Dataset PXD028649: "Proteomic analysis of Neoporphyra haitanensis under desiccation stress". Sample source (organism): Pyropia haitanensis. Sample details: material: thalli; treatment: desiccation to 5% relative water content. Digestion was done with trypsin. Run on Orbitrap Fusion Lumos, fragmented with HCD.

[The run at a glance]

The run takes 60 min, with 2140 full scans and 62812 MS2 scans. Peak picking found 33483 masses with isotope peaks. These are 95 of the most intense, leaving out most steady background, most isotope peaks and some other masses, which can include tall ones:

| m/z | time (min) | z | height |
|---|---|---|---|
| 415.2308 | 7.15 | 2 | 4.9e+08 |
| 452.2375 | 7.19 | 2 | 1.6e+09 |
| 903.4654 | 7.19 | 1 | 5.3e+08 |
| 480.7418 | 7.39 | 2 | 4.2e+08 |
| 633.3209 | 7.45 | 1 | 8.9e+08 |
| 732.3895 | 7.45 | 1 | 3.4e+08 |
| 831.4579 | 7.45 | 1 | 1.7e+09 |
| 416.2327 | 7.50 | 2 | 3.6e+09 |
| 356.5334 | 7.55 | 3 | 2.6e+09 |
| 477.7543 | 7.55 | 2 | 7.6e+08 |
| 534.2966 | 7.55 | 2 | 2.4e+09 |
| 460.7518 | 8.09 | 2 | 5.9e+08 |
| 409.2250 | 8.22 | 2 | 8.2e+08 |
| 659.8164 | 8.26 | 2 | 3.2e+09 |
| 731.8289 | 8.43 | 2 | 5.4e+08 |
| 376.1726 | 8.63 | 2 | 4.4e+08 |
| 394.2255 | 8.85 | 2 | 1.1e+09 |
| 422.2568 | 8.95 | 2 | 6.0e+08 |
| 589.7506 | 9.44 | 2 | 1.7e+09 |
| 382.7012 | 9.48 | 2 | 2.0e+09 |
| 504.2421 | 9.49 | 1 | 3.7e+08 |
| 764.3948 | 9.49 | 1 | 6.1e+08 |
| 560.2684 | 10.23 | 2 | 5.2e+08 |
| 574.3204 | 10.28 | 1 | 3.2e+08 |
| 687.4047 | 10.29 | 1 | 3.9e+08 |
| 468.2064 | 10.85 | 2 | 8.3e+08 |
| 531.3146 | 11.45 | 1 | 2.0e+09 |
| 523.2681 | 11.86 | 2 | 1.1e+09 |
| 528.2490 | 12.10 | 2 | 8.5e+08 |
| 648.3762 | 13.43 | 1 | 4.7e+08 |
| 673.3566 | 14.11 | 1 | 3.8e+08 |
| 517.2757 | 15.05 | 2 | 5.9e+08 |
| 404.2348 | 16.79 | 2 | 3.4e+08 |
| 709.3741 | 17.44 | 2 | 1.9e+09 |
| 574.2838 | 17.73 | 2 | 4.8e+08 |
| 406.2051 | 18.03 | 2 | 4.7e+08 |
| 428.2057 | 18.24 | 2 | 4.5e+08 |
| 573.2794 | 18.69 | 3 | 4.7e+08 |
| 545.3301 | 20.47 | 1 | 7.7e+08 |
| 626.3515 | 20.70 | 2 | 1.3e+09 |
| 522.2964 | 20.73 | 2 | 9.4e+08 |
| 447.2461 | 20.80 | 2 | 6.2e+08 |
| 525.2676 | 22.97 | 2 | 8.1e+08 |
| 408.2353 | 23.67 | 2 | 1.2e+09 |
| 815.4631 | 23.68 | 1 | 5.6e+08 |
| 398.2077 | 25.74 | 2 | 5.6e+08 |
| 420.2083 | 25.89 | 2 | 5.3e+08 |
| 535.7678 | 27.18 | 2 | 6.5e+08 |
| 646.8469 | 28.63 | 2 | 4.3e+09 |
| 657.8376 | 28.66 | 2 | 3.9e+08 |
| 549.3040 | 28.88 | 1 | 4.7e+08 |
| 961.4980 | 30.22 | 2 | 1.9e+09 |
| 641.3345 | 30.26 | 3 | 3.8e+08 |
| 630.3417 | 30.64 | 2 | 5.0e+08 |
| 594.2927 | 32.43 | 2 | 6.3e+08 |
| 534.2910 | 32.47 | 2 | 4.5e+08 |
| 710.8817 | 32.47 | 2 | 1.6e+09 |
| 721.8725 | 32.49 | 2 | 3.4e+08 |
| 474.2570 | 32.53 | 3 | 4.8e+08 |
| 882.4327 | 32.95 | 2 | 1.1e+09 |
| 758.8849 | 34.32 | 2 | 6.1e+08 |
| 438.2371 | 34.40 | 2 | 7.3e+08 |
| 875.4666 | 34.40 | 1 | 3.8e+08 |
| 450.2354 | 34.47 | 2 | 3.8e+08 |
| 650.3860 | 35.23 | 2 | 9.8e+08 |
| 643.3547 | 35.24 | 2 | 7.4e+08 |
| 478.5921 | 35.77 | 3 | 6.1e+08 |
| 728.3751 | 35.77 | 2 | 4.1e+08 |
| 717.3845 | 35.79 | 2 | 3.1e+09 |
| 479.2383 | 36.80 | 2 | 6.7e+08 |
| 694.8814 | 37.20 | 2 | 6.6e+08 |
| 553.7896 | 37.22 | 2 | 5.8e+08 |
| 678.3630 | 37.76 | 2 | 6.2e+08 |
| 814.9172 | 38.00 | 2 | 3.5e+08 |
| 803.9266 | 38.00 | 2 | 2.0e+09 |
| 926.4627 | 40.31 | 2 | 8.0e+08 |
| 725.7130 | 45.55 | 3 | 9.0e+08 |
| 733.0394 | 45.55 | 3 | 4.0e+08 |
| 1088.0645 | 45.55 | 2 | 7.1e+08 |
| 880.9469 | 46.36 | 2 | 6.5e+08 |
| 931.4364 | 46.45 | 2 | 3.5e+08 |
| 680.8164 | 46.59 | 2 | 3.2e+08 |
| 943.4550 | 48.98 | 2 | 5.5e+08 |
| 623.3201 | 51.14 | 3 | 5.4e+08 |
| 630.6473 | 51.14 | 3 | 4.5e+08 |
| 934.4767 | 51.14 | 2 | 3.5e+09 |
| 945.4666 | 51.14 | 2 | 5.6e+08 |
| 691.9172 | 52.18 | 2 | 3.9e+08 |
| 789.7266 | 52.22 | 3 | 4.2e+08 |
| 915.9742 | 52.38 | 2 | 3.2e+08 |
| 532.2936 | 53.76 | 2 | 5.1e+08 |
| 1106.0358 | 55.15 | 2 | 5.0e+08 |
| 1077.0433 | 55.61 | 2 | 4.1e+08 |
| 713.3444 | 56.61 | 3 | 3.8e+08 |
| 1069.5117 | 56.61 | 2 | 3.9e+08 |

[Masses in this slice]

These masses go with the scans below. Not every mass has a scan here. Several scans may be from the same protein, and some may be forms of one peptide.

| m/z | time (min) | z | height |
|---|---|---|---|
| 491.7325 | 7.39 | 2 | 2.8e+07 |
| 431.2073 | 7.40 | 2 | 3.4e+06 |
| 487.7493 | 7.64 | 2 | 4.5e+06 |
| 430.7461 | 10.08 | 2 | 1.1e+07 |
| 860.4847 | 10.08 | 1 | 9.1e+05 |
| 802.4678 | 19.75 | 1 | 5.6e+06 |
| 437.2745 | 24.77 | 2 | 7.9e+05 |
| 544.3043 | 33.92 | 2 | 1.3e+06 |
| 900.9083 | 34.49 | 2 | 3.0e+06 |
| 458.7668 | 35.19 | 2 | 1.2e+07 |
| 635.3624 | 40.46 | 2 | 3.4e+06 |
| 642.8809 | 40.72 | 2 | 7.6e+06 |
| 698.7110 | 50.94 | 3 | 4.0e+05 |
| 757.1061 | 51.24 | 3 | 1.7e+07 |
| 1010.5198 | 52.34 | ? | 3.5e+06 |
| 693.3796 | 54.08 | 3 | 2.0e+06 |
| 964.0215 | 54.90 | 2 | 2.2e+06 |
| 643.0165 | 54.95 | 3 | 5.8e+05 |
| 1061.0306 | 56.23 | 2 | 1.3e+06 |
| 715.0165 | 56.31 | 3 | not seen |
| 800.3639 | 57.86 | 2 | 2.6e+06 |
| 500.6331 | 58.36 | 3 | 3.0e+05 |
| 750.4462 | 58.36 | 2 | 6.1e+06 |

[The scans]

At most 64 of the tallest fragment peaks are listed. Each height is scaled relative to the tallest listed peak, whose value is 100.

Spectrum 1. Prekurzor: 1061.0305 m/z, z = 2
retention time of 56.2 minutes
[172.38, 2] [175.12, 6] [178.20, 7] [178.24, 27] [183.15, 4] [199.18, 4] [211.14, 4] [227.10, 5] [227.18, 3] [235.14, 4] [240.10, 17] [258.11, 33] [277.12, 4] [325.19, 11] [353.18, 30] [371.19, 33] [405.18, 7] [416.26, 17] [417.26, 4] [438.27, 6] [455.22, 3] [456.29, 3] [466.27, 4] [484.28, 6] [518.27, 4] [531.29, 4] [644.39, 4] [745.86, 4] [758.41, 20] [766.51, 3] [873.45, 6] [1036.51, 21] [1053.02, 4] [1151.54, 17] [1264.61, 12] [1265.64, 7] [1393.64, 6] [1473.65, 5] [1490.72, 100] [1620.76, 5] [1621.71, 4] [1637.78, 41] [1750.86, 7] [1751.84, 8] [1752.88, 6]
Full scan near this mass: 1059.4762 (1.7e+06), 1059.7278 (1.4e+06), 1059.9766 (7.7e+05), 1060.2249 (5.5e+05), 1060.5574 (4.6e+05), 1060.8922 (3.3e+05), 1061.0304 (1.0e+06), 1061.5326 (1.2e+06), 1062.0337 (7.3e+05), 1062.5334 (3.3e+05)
Matched peaks: y1 at 175.12 | y3 at 416.26 | y4 at 531.29 | y6 at 758.41 | y7 at 873.45 | y8 at 1036.51 | y9 at 1151.54 | y10 at 1264.61 | y11 at 1393.64 | y12 at 1490.72 | y12^2 at 745.86 | y13 at 1637.78 | y14 at 1750.86 | b2 at 258.11 | b3 at 371.19 | b4 at 484.28 | y13-17 at 1620.76 | b2-18 at 240.10 | b3-18 at 353.18 | b4-18 at 466.27 | internal LI-28 at 199.18 | internal PE at 227.10 | internal LI at 227.18 | internal PEID at 455.22
Match: EQLIFPEIDYDNIDQIR
Confidence: confident, 99%

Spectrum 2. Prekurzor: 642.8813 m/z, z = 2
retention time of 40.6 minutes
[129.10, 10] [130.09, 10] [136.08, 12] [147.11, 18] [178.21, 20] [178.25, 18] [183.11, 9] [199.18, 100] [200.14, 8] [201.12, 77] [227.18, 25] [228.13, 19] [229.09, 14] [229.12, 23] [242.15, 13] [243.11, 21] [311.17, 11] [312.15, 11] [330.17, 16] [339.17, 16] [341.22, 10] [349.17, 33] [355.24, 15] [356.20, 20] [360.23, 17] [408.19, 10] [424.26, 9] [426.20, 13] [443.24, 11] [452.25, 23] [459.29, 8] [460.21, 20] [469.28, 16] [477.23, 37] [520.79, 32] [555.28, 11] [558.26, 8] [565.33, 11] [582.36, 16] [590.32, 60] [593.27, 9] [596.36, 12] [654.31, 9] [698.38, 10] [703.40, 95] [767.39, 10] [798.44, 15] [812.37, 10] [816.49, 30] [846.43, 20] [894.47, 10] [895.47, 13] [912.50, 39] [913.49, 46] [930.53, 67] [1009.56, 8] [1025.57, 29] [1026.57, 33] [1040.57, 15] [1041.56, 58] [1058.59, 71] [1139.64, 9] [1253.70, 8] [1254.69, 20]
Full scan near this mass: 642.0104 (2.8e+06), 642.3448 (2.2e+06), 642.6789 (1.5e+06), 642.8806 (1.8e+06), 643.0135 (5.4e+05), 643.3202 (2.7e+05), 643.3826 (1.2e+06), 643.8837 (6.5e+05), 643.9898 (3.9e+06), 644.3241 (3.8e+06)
Matched peaks: y1 at 147.11 | y3 at 349.17 | y4 at 477.23 | y5 at 590.32 | y6 at 703.40 | y7 at 816.49 | y8 at 930.53 | y9 at 1058.59 | b2 at 227.18 | b3 at 355.24 | b4 at 469.28 | b5 at 582.36 | y1-18 at 129.10 | y1-17 at 130.09 | y4-17 at 460.21 | y8-17 at 913.49 | y9-18 at 1040.57 | y9-17 at 1041.56 | y9-18^2 at 520.79 | b4-17 at 452.25 | b5-17 at 565.33 | a2 at 199.18 | internal NI-28 at 200.14 | internal NI at 228.13 | internal IQ at 242.15 | internal QN at 243.11 | internal NIL at 341.22 | internal IQN at 356.20
Match: LIQNILLQSDK
Confidence: confident, 99%
Likely co-fragmented peptide: VEGGNLTDIINTTHVNVK, 3+, precursor 642.01. Ions: b2 at 229.12 | y3 at 360.23 | y4 at 459.29 | y7 at 798.44 | y8 at 912.50 | y9 at 1025.57

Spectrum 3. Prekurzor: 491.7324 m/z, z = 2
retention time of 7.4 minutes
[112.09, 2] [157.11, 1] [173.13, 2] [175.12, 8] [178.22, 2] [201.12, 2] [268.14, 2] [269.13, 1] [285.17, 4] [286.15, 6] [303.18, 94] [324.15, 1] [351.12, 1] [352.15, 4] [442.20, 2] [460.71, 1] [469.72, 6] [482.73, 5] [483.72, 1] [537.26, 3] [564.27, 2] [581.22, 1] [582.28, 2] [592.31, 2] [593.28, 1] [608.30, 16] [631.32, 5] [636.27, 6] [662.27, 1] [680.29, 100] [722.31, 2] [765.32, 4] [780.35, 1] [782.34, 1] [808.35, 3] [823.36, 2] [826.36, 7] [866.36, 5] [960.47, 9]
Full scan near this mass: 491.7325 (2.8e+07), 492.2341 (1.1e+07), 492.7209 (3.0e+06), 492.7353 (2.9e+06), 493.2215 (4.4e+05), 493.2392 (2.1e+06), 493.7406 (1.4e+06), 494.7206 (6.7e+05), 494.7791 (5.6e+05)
Matched peaks: y1 at 175.12 | y2 at 303.18 | y6 at 631.32 | y7 at 782.34 | y8^2 at 442.20 | b2 at 201.12 | b3 at 352.15 | b7 at 680.29 | b8 at 808.35 | y1-18 at 157.11 | y2-18 at 285.17 | y2-17 at 286.15 | y7-17 at 765.32 | y8-17 at 866.36 | b7-18 at 662.27 | a2 at 173.13 | a3 at 324.15 | a8 at 780.35 | precursor-18^2 at 482.73 | Imm-R-17 at 112.09
Match: VTEGGVDQR plus a sodium ion in place of a proton (+21.982 Da), site not determined
Confidence: probable, 90%

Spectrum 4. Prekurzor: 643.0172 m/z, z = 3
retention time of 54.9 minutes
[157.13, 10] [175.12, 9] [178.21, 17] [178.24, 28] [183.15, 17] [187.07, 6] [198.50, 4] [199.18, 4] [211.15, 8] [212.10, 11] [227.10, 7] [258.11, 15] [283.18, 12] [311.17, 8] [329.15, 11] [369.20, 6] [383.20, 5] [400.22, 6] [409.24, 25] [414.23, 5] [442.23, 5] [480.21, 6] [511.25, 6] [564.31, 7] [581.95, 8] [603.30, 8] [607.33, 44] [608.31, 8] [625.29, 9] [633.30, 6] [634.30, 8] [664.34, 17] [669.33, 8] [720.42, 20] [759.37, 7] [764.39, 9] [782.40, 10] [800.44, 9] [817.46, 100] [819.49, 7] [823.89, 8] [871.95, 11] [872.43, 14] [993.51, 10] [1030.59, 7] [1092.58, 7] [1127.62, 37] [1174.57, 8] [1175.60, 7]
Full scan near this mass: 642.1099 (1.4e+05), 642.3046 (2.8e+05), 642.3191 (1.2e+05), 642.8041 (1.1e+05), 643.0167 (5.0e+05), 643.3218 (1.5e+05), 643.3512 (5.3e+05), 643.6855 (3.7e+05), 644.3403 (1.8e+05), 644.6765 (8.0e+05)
Matched peaks: y1 at 175.12 | y5 at 607.33 | y6 at 720.42 | y7 at 817.46 | y7^2 at 409.24 | y10 at 1030.59 | y11 at 1127.62 | y11^2 at 564.31 | b2 at 187.07 | b3 at 258.11 | b4 at 329.15 | b5 at 442.23 | y7-17 at 800.44 | y7-18^2 at 400.22 | b8-18 at 669.33 | b9-18 at 782.40 | b12-18 at 993.51 | b13-18 at 1092.58 | internal LP-28 at 183.15 | internal LP at 211.15 | internal PGG at 212.10 | internal PGGV at 311.17
Match: ADAALGTSLPGGVPLSTLMR
Confidence: confident, 99%

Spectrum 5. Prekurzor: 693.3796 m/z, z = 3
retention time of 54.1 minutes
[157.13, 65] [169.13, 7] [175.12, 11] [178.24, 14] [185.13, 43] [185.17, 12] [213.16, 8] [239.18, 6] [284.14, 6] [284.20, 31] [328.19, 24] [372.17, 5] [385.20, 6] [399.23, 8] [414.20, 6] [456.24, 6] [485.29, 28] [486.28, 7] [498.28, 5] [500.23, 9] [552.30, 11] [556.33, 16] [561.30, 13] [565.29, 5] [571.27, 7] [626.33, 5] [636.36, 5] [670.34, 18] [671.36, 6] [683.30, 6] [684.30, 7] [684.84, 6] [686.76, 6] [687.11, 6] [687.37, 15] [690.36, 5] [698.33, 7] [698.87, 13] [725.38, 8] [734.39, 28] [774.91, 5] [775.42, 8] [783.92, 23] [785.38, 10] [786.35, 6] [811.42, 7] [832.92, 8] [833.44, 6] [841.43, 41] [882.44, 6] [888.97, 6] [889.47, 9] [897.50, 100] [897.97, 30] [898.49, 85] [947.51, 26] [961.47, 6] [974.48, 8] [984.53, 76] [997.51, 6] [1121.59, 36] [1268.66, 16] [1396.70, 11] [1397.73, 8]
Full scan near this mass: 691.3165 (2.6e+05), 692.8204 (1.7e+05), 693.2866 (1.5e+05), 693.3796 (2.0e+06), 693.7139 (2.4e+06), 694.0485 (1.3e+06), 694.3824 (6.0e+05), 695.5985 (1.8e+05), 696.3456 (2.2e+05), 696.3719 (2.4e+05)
Matched peaks: y1 at 175.12 | y5 at 485.29 | y6 at 556.33 | y7 at 687.37 | y9 at 897.50 | y10 at 984.53 | y11 at 1121.59 | y11^2 at 561.30 | y12 at 1268.66 | y13^2 at 670.34 | y14 at 1396.70 | y14^2 at 698.87 | y15^2 at 734.39 | y16^2 at 783.92 | y17^2 at 841.43 | y18^2 at 897.97 | y19^2 at 947.51 | b2 at 185.13 | b3 at 284.20 | y11-18^2 at 552.30 | y14-17^2 at 690.36 | y15-18^2 at 725.38 | y16-18^2 at 774.91 | y17-17^2 at 832.92 | y18-18^2 at 888.97 | y18-17^2 at 889.47 | a2 at 157.13 | internal IV-28 at 185.17 | internal IV at 213.16 | internal VLD at 328.19 | internal FHS at 372.17
Match: AIVLDVAGAFHSPLMAPAAAR
Confidence: confident, 99%

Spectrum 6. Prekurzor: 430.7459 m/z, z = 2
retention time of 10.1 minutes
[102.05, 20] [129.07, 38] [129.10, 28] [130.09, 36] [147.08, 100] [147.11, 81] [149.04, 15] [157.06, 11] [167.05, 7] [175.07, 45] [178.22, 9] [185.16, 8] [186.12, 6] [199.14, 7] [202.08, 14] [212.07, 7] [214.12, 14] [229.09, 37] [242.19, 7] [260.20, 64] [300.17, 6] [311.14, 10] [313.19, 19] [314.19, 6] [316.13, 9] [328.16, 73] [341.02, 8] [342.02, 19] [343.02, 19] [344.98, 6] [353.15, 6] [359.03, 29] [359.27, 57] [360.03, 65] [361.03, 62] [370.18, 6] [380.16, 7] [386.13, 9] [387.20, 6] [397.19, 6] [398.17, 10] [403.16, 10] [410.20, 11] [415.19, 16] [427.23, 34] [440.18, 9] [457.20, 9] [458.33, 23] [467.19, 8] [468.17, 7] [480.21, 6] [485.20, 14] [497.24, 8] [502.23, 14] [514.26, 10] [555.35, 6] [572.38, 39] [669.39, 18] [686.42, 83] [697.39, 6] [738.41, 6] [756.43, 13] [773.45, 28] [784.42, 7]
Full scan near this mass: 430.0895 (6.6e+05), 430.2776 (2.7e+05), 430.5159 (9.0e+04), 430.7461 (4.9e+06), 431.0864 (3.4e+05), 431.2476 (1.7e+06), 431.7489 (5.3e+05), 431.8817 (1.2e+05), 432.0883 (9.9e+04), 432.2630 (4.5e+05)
Matched peaks: y1 at 147.11 | y2 at 260.20 | y3 at 359.27 | y4 at 458.33 | y5 at 572.38 | y6 at 686.42 | y7 at 773.45 | b2 at 175.07 | b4 at 403.16 | b5 at 502.23 | y1-18 at 129.10 | y1-17 at 130.09 | y2-18 at 242.19 | y5-17 at 555.35 | y6-17 at 669.39 | y7-17 at 756.43 | b2-18 at 157.06 | b4-17 at 386.13 | b5-17 at 485.20 | a2 at 147.08 | internal NV-28 at 186.12 | internal VV at 199.14 | internal SN at 202.08 | internal NV at 214.12 | internal NN at 229.09 | internal NVV at 313.19 | internal SNN at 316.13 | internal NNV at 328.16 | internal SNNV at 415.19 | internal NNVV at 427.23
Match: SSNNVVIK
Confidence: confident, 99%

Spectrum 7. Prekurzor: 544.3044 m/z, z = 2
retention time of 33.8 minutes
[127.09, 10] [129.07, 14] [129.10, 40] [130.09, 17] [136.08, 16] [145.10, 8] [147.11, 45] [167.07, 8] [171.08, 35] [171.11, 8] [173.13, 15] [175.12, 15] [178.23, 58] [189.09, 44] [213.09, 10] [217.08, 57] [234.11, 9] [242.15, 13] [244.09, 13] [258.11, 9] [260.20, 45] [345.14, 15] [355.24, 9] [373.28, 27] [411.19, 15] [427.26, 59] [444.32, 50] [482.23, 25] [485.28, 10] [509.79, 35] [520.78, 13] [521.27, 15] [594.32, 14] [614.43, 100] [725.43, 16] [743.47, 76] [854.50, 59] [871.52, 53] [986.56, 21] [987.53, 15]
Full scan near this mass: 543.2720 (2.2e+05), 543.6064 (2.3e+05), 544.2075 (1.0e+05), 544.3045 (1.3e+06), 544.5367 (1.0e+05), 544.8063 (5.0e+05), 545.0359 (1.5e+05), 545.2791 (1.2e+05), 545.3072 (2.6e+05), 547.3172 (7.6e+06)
Matched peaks: y1 at 147.11 | y2 at 260.20 | y3 at 373.28 | y4 at 444.32 | y6 at 614.43 | y7 at 743.47 | y8 at 871.52 | y9 at 986.56 | b2 at 217.08 | b3 at 345.14 | y1-18 at 129.10 | y1-17 at 130.09 | y8-17 at 854.50 | y8-18^2 at 427.26 | a2 at 189.09 | internal DQ at 244.09 | internal QE at 258.11 | internal GLAL at 355.24
Match: TDQEGLALLK
Confidence: confident, 99%

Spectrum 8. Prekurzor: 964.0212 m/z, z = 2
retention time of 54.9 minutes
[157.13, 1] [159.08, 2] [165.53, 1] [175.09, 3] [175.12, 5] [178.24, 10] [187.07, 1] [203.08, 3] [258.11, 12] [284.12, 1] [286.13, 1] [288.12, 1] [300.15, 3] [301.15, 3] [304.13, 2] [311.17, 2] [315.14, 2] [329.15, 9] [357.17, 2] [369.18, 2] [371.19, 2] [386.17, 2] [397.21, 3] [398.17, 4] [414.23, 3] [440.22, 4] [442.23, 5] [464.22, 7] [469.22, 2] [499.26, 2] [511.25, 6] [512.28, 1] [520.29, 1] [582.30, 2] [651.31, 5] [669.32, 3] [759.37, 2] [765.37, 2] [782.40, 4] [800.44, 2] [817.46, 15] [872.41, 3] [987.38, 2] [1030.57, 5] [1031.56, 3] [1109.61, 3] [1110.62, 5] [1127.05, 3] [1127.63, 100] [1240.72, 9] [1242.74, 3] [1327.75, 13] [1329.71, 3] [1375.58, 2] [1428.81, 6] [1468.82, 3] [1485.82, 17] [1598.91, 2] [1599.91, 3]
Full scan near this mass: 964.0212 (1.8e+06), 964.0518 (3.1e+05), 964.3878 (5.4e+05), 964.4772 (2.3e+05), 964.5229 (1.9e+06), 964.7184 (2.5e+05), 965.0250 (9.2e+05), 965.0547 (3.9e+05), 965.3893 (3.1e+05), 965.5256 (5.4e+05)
The same neutral mass as scan 4, in a different charge state and at about the same time. Shared peaks include that scan's b2, b3, b4, b5, y1, y7, y10 and y11.
Matched peaks: y1 at 175.12 | y4 at 520.29 | y7 at 817.46 | y10 at 1030.57 | y11 at 1127.63 | y12 at 1240.72 | y13 at 1327.75 | y14 at 1428.81 | y15 at 1485.82 | y16 at 1598.91 | b2 at 187.07 | b3 at 258.11 | b4 at 329.15 | b5 at 442.23 | b6 at 499.26 | y7-17 at 800.44 | y11-18 at 1109.61 | y11-17 at 1110.62 | b7-18 at 582.30 | b8-18 at 669.32 | b9-18 at 782.40 | a2 at 159.08 | a4 at 301.15 | y16 iso1 at 1599.91
Match: ADAALGTSLPGGVPLSTLMR
Confidence: confident, 99%

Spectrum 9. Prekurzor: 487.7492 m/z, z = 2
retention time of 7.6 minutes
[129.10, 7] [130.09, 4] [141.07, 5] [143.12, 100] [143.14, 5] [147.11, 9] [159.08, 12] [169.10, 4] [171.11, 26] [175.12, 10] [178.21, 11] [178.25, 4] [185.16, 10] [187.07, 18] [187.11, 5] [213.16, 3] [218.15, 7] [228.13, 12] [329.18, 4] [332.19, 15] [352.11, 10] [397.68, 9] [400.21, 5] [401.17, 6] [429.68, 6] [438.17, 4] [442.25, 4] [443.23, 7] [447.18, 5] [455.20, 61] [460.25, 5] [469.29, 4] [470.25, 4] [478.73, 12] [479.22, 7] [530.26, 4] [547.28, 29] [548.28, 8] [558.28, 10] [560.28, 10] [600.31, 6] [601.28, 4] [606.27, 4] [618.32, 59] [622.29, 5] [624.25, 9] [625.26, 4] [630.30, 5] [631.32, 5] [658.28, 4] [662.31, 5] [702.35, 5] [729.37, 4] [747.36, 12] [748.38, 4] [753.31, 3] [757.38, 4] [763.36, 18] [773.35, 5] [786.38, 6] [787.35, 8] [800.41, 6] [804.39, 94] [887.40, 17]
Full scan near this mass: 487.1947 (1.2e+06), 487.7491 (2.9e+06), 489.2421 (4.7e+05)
Matched peaks: y1 at 147.11 | y2 at 218.15 | y3 at 332.19 | y4 at 460.25 | y5 at 547.28 | y6 at 618.32 | y7 at 747.36 | y8 at 804.39 | b2 at 171.11 | b3 at 228.13 | y1-18 at 129.10 | y1-17 at 130.09 | y4-17 at 443.23 | y5-17 at 530.26 | y6-18 at 600.31 | y7-18 at 729.37 | y8-18 at 786.38 | y8-17 at 787.35 | a2 at 143.12 | internal AS-18 at 141.07 | internal AS at 159.08 | internal GE at 187.07 | internal ASQN at 401.17
Match: GLGEASQNAK
Confidence: confident, 99%

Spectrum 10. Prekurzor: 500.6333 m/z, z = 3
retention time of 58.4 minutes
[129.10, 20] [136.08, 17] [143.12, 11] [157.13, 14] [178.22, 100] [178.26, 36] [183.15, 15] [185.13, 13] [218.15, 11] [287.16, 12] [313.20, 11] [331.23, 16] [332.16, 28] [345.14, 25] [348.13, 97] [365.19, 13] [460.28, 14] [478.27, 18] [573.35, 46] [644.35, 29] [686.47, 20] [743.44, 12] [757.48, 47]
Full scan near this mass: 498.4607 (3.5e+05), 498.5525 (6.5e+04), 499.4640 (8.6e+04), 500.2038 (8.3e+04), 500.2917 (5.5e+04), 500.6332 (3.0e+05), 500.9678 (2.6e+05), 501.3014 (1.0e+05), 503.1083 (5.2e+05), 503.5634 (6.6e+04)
Matched peaks: y2 at 218.15 | y3 at 331.23 | y4 at 460.28 | y5 at 573.35 | y7 at 757.48 | b2 at 185.13 | b6 at 644.35 | y1-18 at 129.10 | a2 at 157.13 | internal PYA at 332.16 | Imm-Y at 136.08
Match: IAQPYAVALLELAK
Confidence: confident, 99%

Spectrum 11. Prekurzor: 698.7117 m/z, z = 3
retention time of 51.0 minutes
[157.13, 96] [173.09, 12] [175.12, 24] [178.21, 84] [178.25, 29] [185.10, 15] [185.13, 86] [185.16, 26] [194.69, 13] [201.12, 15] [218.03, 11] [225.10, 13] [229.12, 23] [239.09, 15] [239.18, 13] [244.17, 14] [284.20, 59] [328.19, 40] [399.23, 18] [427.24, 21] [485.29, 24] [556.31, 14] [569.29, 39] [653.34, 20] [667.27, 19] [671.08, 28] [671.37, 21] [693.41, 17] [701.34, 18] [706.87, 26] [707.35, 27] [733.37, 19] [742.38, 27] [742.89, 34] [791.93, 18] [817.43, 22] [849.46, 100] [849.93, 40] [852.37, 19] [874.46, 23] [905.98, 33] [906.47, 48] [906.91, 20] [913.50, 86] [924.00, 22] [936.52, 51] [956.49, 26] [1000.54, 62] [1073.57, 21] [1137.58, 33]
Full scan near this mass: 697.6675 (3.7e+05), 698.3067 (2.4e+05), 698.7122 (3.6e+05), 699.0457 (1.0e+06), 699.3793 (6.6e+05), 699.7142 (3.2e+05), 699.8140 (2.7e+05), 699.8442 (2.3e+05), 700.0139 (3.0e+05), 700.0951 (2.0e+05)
Relative to scan 5, this peptide measures about 16.00 Da heavier. The peaks in common include that scan's b2, b3, y1, y5 and y6. Shifted by that mass, divided by the ion's charge: scan 5's y9 to 913.50, y10 to 1000.54, y11 to 1137.58, y11^2 to 569.29, y14^2 to 706.87.
Matched peaks: y1 at 175.12 | y5 at 485.29 | y6 at 556.31 | y9 at 913.50 | y10 at 1000.54 | y11 at 1137.58 | y11^2 at 569.29 | y14^2 at 706.87 | y15^2 at 742.38 | y16^2 at 791.93 | y18^2 at 905.98 | b2 at 185.13 | b3 at 284.20 | y15-18^2 at 733.37 | a2 at 157.13 | internal LD-28 at 201.12 | internal LD at 229.12 | internal VLD at 328.19 | internal LDVA at 399.23 | y15^2 iso1 at 742.89
Match: AIVLDVAGAFHSPLM[Oxidation]APAAAR
Confidence: confident, 99%

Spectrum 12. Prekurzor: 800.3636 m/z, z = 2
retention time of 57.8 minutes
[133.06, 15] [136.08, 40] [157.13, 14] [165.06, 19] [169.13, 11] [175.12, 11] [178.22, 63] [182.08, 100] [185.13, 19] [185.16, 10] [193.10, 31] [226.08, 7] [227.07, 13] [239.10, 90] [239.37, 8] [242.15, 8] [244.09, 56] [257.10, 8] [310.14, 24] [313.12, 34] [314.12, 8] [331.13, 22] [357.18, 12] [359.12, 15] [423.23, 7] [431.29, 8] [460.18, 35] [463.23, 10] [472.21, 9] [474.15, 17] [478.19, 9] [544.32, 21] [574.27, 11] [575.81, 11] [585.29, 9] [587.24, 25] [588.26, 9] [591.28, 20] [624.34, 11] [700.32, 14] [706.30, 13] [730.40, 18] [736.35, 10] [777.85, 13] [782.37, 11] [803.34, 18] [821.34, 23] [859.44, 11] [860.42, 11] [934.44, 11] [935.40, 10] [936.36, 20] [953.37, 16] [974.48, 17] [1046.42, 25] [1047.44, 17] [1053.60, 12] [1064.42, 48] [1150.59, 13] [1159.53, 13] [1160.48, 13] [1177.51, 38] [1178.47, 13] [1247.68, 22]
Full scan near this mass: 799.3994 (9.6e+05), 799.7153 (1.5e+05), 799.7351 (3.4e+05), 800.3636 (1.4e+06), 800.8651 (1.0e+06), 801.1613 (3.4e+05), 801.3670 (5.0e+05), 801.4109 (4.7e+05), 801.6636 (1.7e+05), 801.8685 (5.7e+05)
Matched peaks: y1 at 182.08 | y2 at 239.10 | y3 at 310.14 | y4 at 423.23 | b2 at 244.09 | b3 at 331.13 | b4 at 478.19 | b5 at 591.28 | b6 at 706.30 | b7 at 821.34 | b8 at 936.36 | b9 at 1064.42 | b10 at 1177.51 | b2-18 at 226.08 | b2-17 at 227.07 | b3-18 at 313.12 | b4-18 at 460.18 | b7-18 at 803.34 | b9-18 at 1046.42 | b10-17 at 1160.48 | internal LA-28 at 157.13 | internal LA at 185.13 | internal DQL at 357.18 | internal DDQ at 359.12 | internal DDQL at 472.21 | Imm-Y at 136.08
Match: DQSFLDDDQLLAGY
Confidence: confident, 99%

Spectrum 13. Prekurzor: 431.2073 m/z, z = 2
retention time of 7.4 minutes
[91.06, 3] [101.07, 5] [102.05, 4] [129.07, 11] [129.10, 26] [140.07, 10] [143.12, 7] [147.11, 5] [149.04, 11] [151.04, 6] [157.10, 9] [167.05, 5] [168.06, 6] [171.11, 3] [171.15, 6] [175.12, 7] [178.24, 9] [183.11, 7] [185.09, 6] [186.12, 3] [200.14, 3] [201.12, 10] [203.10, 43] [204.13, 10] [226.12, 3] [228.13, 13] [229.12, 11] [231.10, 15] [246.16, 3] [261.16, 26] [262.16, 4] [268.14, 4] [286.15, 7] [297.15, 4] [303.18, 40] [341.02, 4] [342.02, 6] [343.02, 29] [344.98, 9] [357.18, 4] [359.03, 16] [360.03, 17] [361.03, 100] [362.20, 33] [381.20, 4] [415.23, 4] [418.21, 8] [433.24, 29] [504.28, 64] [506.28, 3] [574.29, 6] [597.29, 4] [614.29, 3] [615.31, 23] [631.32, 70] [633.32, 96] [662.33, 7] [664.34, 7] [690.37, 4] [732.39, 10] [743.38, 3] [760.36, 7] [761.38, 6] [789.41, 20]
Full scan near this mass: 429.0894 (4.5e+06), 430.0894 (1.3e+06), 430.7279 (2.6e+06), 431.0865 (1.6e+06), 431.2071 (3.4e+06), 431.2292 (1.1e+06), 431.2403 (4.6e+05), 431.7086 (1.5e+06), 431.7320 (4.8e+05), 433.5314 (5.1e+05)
Compared with scan 3, the neutral mass is about 121.05 Da lighter. Recurring here: scan 3's y1, y2 and y6. Moved by the same mass: that scan's b3 to 231.10 (b2 here).
Matched peaks: y1 at 175.12 | y2 at 303.18 | y3 at 418.21 | y5 at 574.29 | y6 at 631.32 | y7 at 760.36 | b2 at 231.10 | y6-17 at 614.29 | a2 at 203.10 | Imm-Q at 101.07 | Imm-E at 102.05
Match: TEGGVDQR
Confidence: confident, 99%

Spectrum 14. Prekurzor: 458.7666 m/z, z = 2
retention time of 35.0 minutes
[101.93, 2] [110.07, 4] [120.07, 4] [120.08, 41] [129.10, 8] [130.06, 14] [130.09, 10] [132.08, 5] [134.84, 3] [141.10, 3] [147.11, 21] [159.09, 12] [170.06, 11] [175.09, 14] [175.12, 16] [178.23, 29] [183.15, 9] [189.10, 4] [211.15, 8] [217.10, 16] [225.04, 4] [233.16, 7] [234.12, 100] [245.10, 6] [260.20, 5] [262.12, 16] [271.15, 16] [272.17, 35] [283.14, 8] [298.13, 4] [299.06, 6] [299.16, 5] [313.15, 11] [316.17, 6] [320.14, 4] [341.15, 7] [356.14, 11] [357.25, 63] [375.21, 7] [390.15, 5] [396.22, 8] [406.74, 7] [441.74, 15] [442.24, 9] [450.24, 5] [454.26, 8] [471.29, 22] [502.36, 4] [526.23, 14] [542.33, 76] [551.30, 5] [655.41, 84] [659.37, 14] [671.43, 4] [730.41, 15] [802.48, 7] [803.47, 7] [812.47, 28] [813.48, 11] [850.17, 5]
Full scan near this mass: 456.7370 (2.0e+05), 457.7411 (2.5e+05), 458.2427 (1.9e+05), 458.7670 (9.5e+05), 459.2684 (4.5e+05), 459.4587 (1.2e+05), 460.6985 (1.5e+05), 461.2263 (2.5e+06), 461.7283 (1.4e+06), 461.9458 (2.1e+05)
Matched peaks: y1 at 147.11 | y2 at 260.20 | y3 at 357.25 | y4 at 471.29 | y5 at 542.33 | y6 at 655.41 | y7 at 802.48 | b2 at 262.12 | b3 at 375.21 | y1-18 at 129.10 | y1-17 at 130.09 | y4-17 at 454.26 | b2-17 at 245.10 | a2 at 234.12 | internal PL-28 at 183.15 | internal PL at 211.15 | internal ANP at 283.14 | internal LANP at 396.22 | Imm-F at 120.08
Match: NFLANPLK
Confidence: confident, 99%

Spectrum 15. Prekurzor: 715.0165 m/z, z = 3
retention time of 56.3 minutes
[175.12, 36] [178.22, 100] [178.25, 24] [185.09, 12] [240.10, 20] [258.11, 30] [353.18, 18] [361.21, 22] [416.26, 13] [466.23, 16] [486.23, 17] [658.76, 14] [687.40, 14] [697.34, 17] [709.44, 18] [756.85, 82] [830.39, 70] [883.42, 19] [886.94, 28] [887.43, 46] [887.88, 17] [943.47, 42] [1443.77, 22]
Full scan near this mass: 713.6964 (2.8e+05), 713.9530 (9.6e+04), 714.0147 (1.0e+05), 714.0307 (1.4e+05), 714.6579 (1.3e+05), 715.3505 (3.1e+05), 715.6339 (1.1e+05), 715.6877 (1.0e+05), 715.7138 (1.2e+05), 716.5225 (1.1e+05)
Matched peaks: y1 at 175.12 | y3 at 416.26 | y12^2 at 756.85 | y13^2 at 830.39 | y14^2 at 886.94 | y15^2 at 943.47 | b2 at 258.11 | b2-18 at 240.10 | b3-18 at 353.18
Match: EQLIFPEIDYDNIDQIR with a sodium ion in place of a proton (+21.982 Da) (unlocalised)
Confidence: possible, 40%

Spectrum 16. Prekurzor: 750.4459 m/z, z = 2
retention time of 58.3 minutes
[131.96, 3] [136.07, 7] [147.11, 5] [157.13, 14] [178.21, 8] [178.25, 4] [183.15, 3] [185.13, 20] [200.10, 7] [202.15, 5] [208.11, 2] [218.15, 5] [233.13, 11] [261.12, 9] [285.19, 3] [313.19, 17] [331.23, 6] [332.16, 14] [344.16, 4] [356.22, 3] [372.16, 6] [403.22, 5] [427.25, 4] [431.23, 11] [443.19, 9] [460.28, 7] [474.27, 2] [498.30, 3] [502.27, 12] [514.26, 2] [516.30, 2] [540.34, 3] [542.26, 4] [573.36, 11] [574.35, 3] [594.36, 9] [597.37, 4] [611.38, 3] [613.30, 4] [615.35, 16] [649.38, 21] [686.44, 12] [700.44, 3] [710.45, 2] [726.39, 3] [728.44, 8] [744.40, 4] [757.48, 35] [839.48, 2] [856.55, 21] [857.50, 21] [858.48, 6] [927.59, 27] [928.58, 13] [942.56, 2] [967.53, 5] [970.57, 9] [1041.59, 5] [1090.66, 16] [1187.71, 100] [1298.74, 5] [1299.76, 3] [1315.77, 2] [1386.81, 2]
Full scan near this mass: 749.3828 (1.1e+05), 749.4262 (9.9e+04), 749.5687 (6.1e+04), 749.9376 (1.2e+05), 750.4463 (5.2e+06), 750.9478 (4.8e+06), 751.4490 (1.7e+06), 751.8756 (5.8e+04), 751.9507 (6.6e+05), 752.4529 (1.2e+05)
The same neutral mass as scan 10, at another charge and at about the same time. Shared peaks include scan 10's b2, y2, y3, y4, y5 and y7.
Matched peaks: y1 at 147.11 | y2 at 218.15 | y3 at 331.23 | y4 at 460.28 | y5 at 573.36 | y6 at 686.44 | y7 at 757.48 | y8 at 856.55 | y9 at 927.59 | y10 at 1090.66 | y11 at 1187.71 | y11^2 at 594.36 | y12 at 1315.77 | y13 at 1386.81 | b2 at 185.13 | b3 at 313.19 | y12-17 at 1298.74 | y12-18^2 at 649.38 | b7-17 at 726.39 | a2 at 157.13 | a3 at 285.19 | internal PY at 261.12 | internal PYA at 332.16 | internal LLE at 356.22 | internal ALLE at 427.25 | internal PYAV at 431.23 | internal PYAVA at 502.27 | internal PYAVAL at 615.35 | Imm-Y at 136.07
Match: IAQPYAVALLELAK
Confidence: confident, 99%

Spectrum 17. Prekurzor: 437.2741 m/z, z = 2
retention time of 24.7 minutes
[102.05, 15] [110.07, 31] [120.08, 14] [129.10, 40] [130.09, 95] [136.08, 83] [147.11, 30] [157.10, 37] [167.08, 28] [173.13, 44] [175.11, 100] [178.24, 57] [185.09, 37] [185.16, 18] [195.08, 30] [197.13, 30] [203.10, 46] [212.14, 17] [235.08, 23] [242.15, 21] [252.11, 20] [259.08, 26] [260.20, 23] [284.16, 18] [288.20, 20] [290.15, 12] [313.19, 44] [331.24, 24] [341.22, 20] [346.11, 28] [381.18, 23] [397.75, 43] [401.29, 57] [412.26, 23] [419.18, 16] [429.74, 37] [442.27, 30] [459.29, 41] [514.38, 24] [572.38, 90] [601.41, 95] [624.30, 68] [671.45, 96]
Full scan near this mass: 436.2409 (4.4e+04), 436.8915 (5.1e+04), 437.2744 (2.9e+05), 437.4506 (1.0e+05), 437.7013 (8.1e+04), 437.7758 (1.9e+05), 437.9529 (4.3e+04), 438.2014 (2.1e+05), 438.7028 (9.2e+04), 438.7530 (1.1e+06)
Matched peaks: y1 at 147.11 | y2 at 260.20 | y4 at 459.29 | y5 at 572.38 | y6 at 671.45 | b2 at 203.10 | y1-18 at 129.10 | y1-17 at 130.09 | y4-17 at 442.27 | b2-18 at 185.09 | b3-18 at 284.16 | internal IQA at 313.19 | internal VIQ at 341.22
Match: TTVIQALK
Confidence: confident, 99%

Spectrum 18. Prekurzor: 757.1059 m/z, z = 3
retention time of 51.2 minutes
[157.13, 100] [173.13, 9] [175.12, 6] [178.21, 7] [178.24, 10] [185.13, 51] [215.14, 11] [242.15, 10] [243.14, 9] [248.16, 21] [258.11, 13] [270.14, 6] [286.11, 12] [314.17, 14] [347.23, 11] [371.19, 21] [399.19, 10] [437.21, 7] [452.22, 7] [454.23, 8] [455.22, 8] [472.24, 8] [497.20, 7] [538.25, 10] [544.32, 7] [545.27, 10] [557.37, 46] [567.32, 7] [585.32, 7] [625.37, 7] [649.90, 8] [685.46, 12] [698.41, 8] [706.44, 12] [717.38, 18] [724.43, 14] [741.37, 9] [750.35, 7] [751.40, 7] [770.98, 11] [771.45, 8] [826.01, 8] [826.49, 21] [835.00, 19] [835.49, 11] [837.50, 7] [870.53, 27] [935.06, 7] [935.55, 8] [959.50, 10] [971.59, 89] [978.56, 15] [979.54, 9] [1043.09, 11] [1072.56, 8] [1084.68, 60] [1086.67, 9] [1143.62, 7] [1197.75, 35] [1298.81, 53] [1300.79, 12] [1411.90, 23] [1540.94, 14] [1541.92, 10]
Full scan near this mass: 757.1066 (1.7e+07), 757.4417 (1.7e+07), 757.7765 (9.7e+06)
Matched peaks: y2 at 248.16 | y3 at 347.23 | y5 at 557.37 | y6 at 685.46 | y8 at 870.53 | y9 at 971.59 | y10 at 1084.68 | y11 at 1197.75 | y12 at 1298.81 | y12^2 at 649.90 | y13 at 1411.90 | y13^2 at 706.44 | y14 at 1540.94 | y14^2 at 770.98 | y15^2 at 835.00 | y17^2 at 935.06 | y18^2 at 978.56 | y19^2 at 1043.09 | b2 at 185.13 | b3 at 314.17 | b10 at 1072.56 | y15-18^2 at 826.01 | y15-17^2 at 826.49 | a2 at 157.13 | internal LT at 215.14 | internal IQ at 242.15 | internal LE at 243.14 | internal QE at 258.11 | internal IQE at 371.19 | internal QELT at 472.24
Match: ALESSIQELTLITGQKPIVTK
Confidence: confident, 99%

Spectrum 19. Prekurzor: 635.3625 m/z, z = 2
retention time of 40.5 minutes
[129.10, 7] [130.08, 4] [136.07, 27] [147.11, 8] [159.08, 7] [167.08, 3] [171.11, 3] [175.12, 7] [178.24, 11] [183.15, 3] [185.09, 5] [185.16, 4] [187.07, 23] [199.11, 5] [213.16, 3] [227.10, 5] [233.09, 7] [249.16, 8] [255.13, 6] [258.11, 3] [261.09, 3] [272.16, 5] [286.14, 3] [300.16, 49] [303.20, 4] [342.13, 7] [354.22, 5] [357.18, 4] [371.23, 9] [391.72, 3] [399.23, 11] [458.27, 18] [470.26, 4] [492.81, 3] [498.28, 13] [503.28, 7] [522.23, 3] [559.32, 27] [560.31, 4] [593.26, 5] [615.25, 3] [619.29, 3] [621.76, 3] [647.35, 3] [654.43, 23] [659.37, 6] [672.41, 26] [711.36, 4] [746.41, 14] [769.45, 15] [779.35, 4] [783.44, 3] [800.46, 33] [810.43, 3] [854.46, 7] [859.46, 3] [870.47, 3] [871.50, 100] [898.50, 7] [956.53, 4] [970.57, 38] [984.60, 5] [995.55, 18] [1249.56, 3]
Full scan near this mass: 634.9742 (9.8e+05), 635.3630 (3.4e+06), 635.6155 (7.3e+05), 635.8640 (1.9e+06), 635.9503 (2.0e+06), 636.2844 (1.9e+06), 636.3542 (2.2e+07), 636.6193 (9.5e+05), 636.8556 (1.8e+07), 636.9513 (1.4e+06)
Matched peaks: y1 at 175.12 | y4 at 458.27 | y5 at 559.32 | y6 at 672.41 | y7 at 800.46 | y8 at 871.50 | y9 at 970.57 | b2 at 187.07 | b3 at 300.16 | b4 at 399.23 | b5 at 470.26 | y3-17 at 354.22 | y7-17 at 783.44 | a2 at 159.08 | a3 at 272.16 | a4 at 371.23 | internal SP-18 at 167.08 | internal VA at 171.11 | internal SP at 185.09 | internal TSP at 286.14
Match: N[Deamidated]ALVAQLTSPVR
Confidence: confident, 98%

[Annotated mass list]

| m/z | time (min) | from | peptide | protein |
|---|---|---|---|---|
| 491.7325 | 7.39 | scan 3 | VTEGGVDQR, carrying a sodium ion in place of a proton (+21.982 Da) at an undetermined site | petF |
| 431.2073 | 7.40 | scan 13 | TEGGVDQR | petF |
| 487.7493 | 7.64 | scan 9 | GLGEASQNAK | rpl5 |
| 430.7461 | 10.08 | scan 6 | SSNNVVIK | atpD |
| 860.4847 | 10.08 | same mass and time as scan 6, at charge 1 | SSNNVVIK | atpD |
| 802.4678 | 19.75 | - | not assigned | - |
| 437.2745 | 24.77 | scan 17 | TTVIQALK | rpl5 |
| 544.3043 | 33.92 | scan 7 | TDQEGLALLK | rpl5 |
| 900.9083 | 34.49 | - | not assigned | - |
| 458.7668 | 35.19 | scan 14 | NFLANPLK | atpD |
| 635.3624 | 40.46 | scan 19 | N[Deamidated]ALVAQLTSPVR | Uncharacterized protein (A0ACC3BLK1) |
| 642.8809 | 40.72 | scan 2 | LIQNILLQSDK | atpD |
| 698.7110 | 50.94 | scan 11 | AIVLDVAGAFHSPLM[Oxidation]APAAAR | Uncharacterized protein (A0ACC3BLK1) |
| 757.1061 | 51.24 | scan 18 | ALESSIQELTLITGQKPIVTK | rpl5 |
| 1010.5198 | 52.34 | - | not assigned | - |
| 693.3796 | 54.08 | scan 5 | AIVLDVAGAFHSPLMAPAAAR | Uncharacterized protein (A0ACC3BLK1) |
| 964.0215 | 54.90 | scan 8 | ADAALGTSLPGGVPLSTLMR | Uncharacterized protein (A0ACC3BLK1) |
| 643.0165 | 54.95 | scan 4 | ADAALGTSLPGGVPLSTLMR | Uncharacterized protein (A0ACC3BLK1) |
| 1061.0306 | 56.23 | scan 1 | EQLIFPEIDYDNIDQIR | rpl5 |
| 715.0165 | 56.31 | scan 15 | EQLIFPEIDYDNIDQIR and a sodium ion in place of a proton (+21.982 Da), position not fixed by the fragments (only a guess) | rpl5, if the peptide is right |
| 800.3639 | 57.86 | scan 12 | DQSFLDDDQLLAGY | petF |
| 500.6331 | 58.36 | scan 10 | IAQPYAVALLELAK | atpD |
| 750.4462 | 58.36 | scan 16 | IAQPYAVALLELAK | atpD |

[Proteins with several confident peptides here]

- Scans 1, 7, 9, 17 and 18: 5 peptides of Large ribosomal subunit protein uL5c (rpl5, M9PQP8, Pyropia haitanensis). These scans cover residues 9-16, 38-68, 133-149 and 161-170 of its 179 residues. Scan 15 may belong here too.
- Scans 2, 6, 10, 14 and 16: 4 peptides of ATP synthase subunit delta, chloroplastic (atpD, M9PRZ7, Pyropia haitanensis). These scans cover residues 2-23, 37-47 and 50-57 of its 186 residues.
- Scans 3, 12 and 13: 3 peptides of Ferredoxin (petF, M9PQZ9, Pyropia haitanensis). These scans cover residues 54-76 of its 99 residues.
- Scans 4, 5, 8, 11 and 19: 3 peptides of Uncharacterized protein (I4F81_001388, A0ACC3BLK1, Pyropia yezoensis). These scans cover residues 367-386, 493-513 and 549-560 of its 613 residues.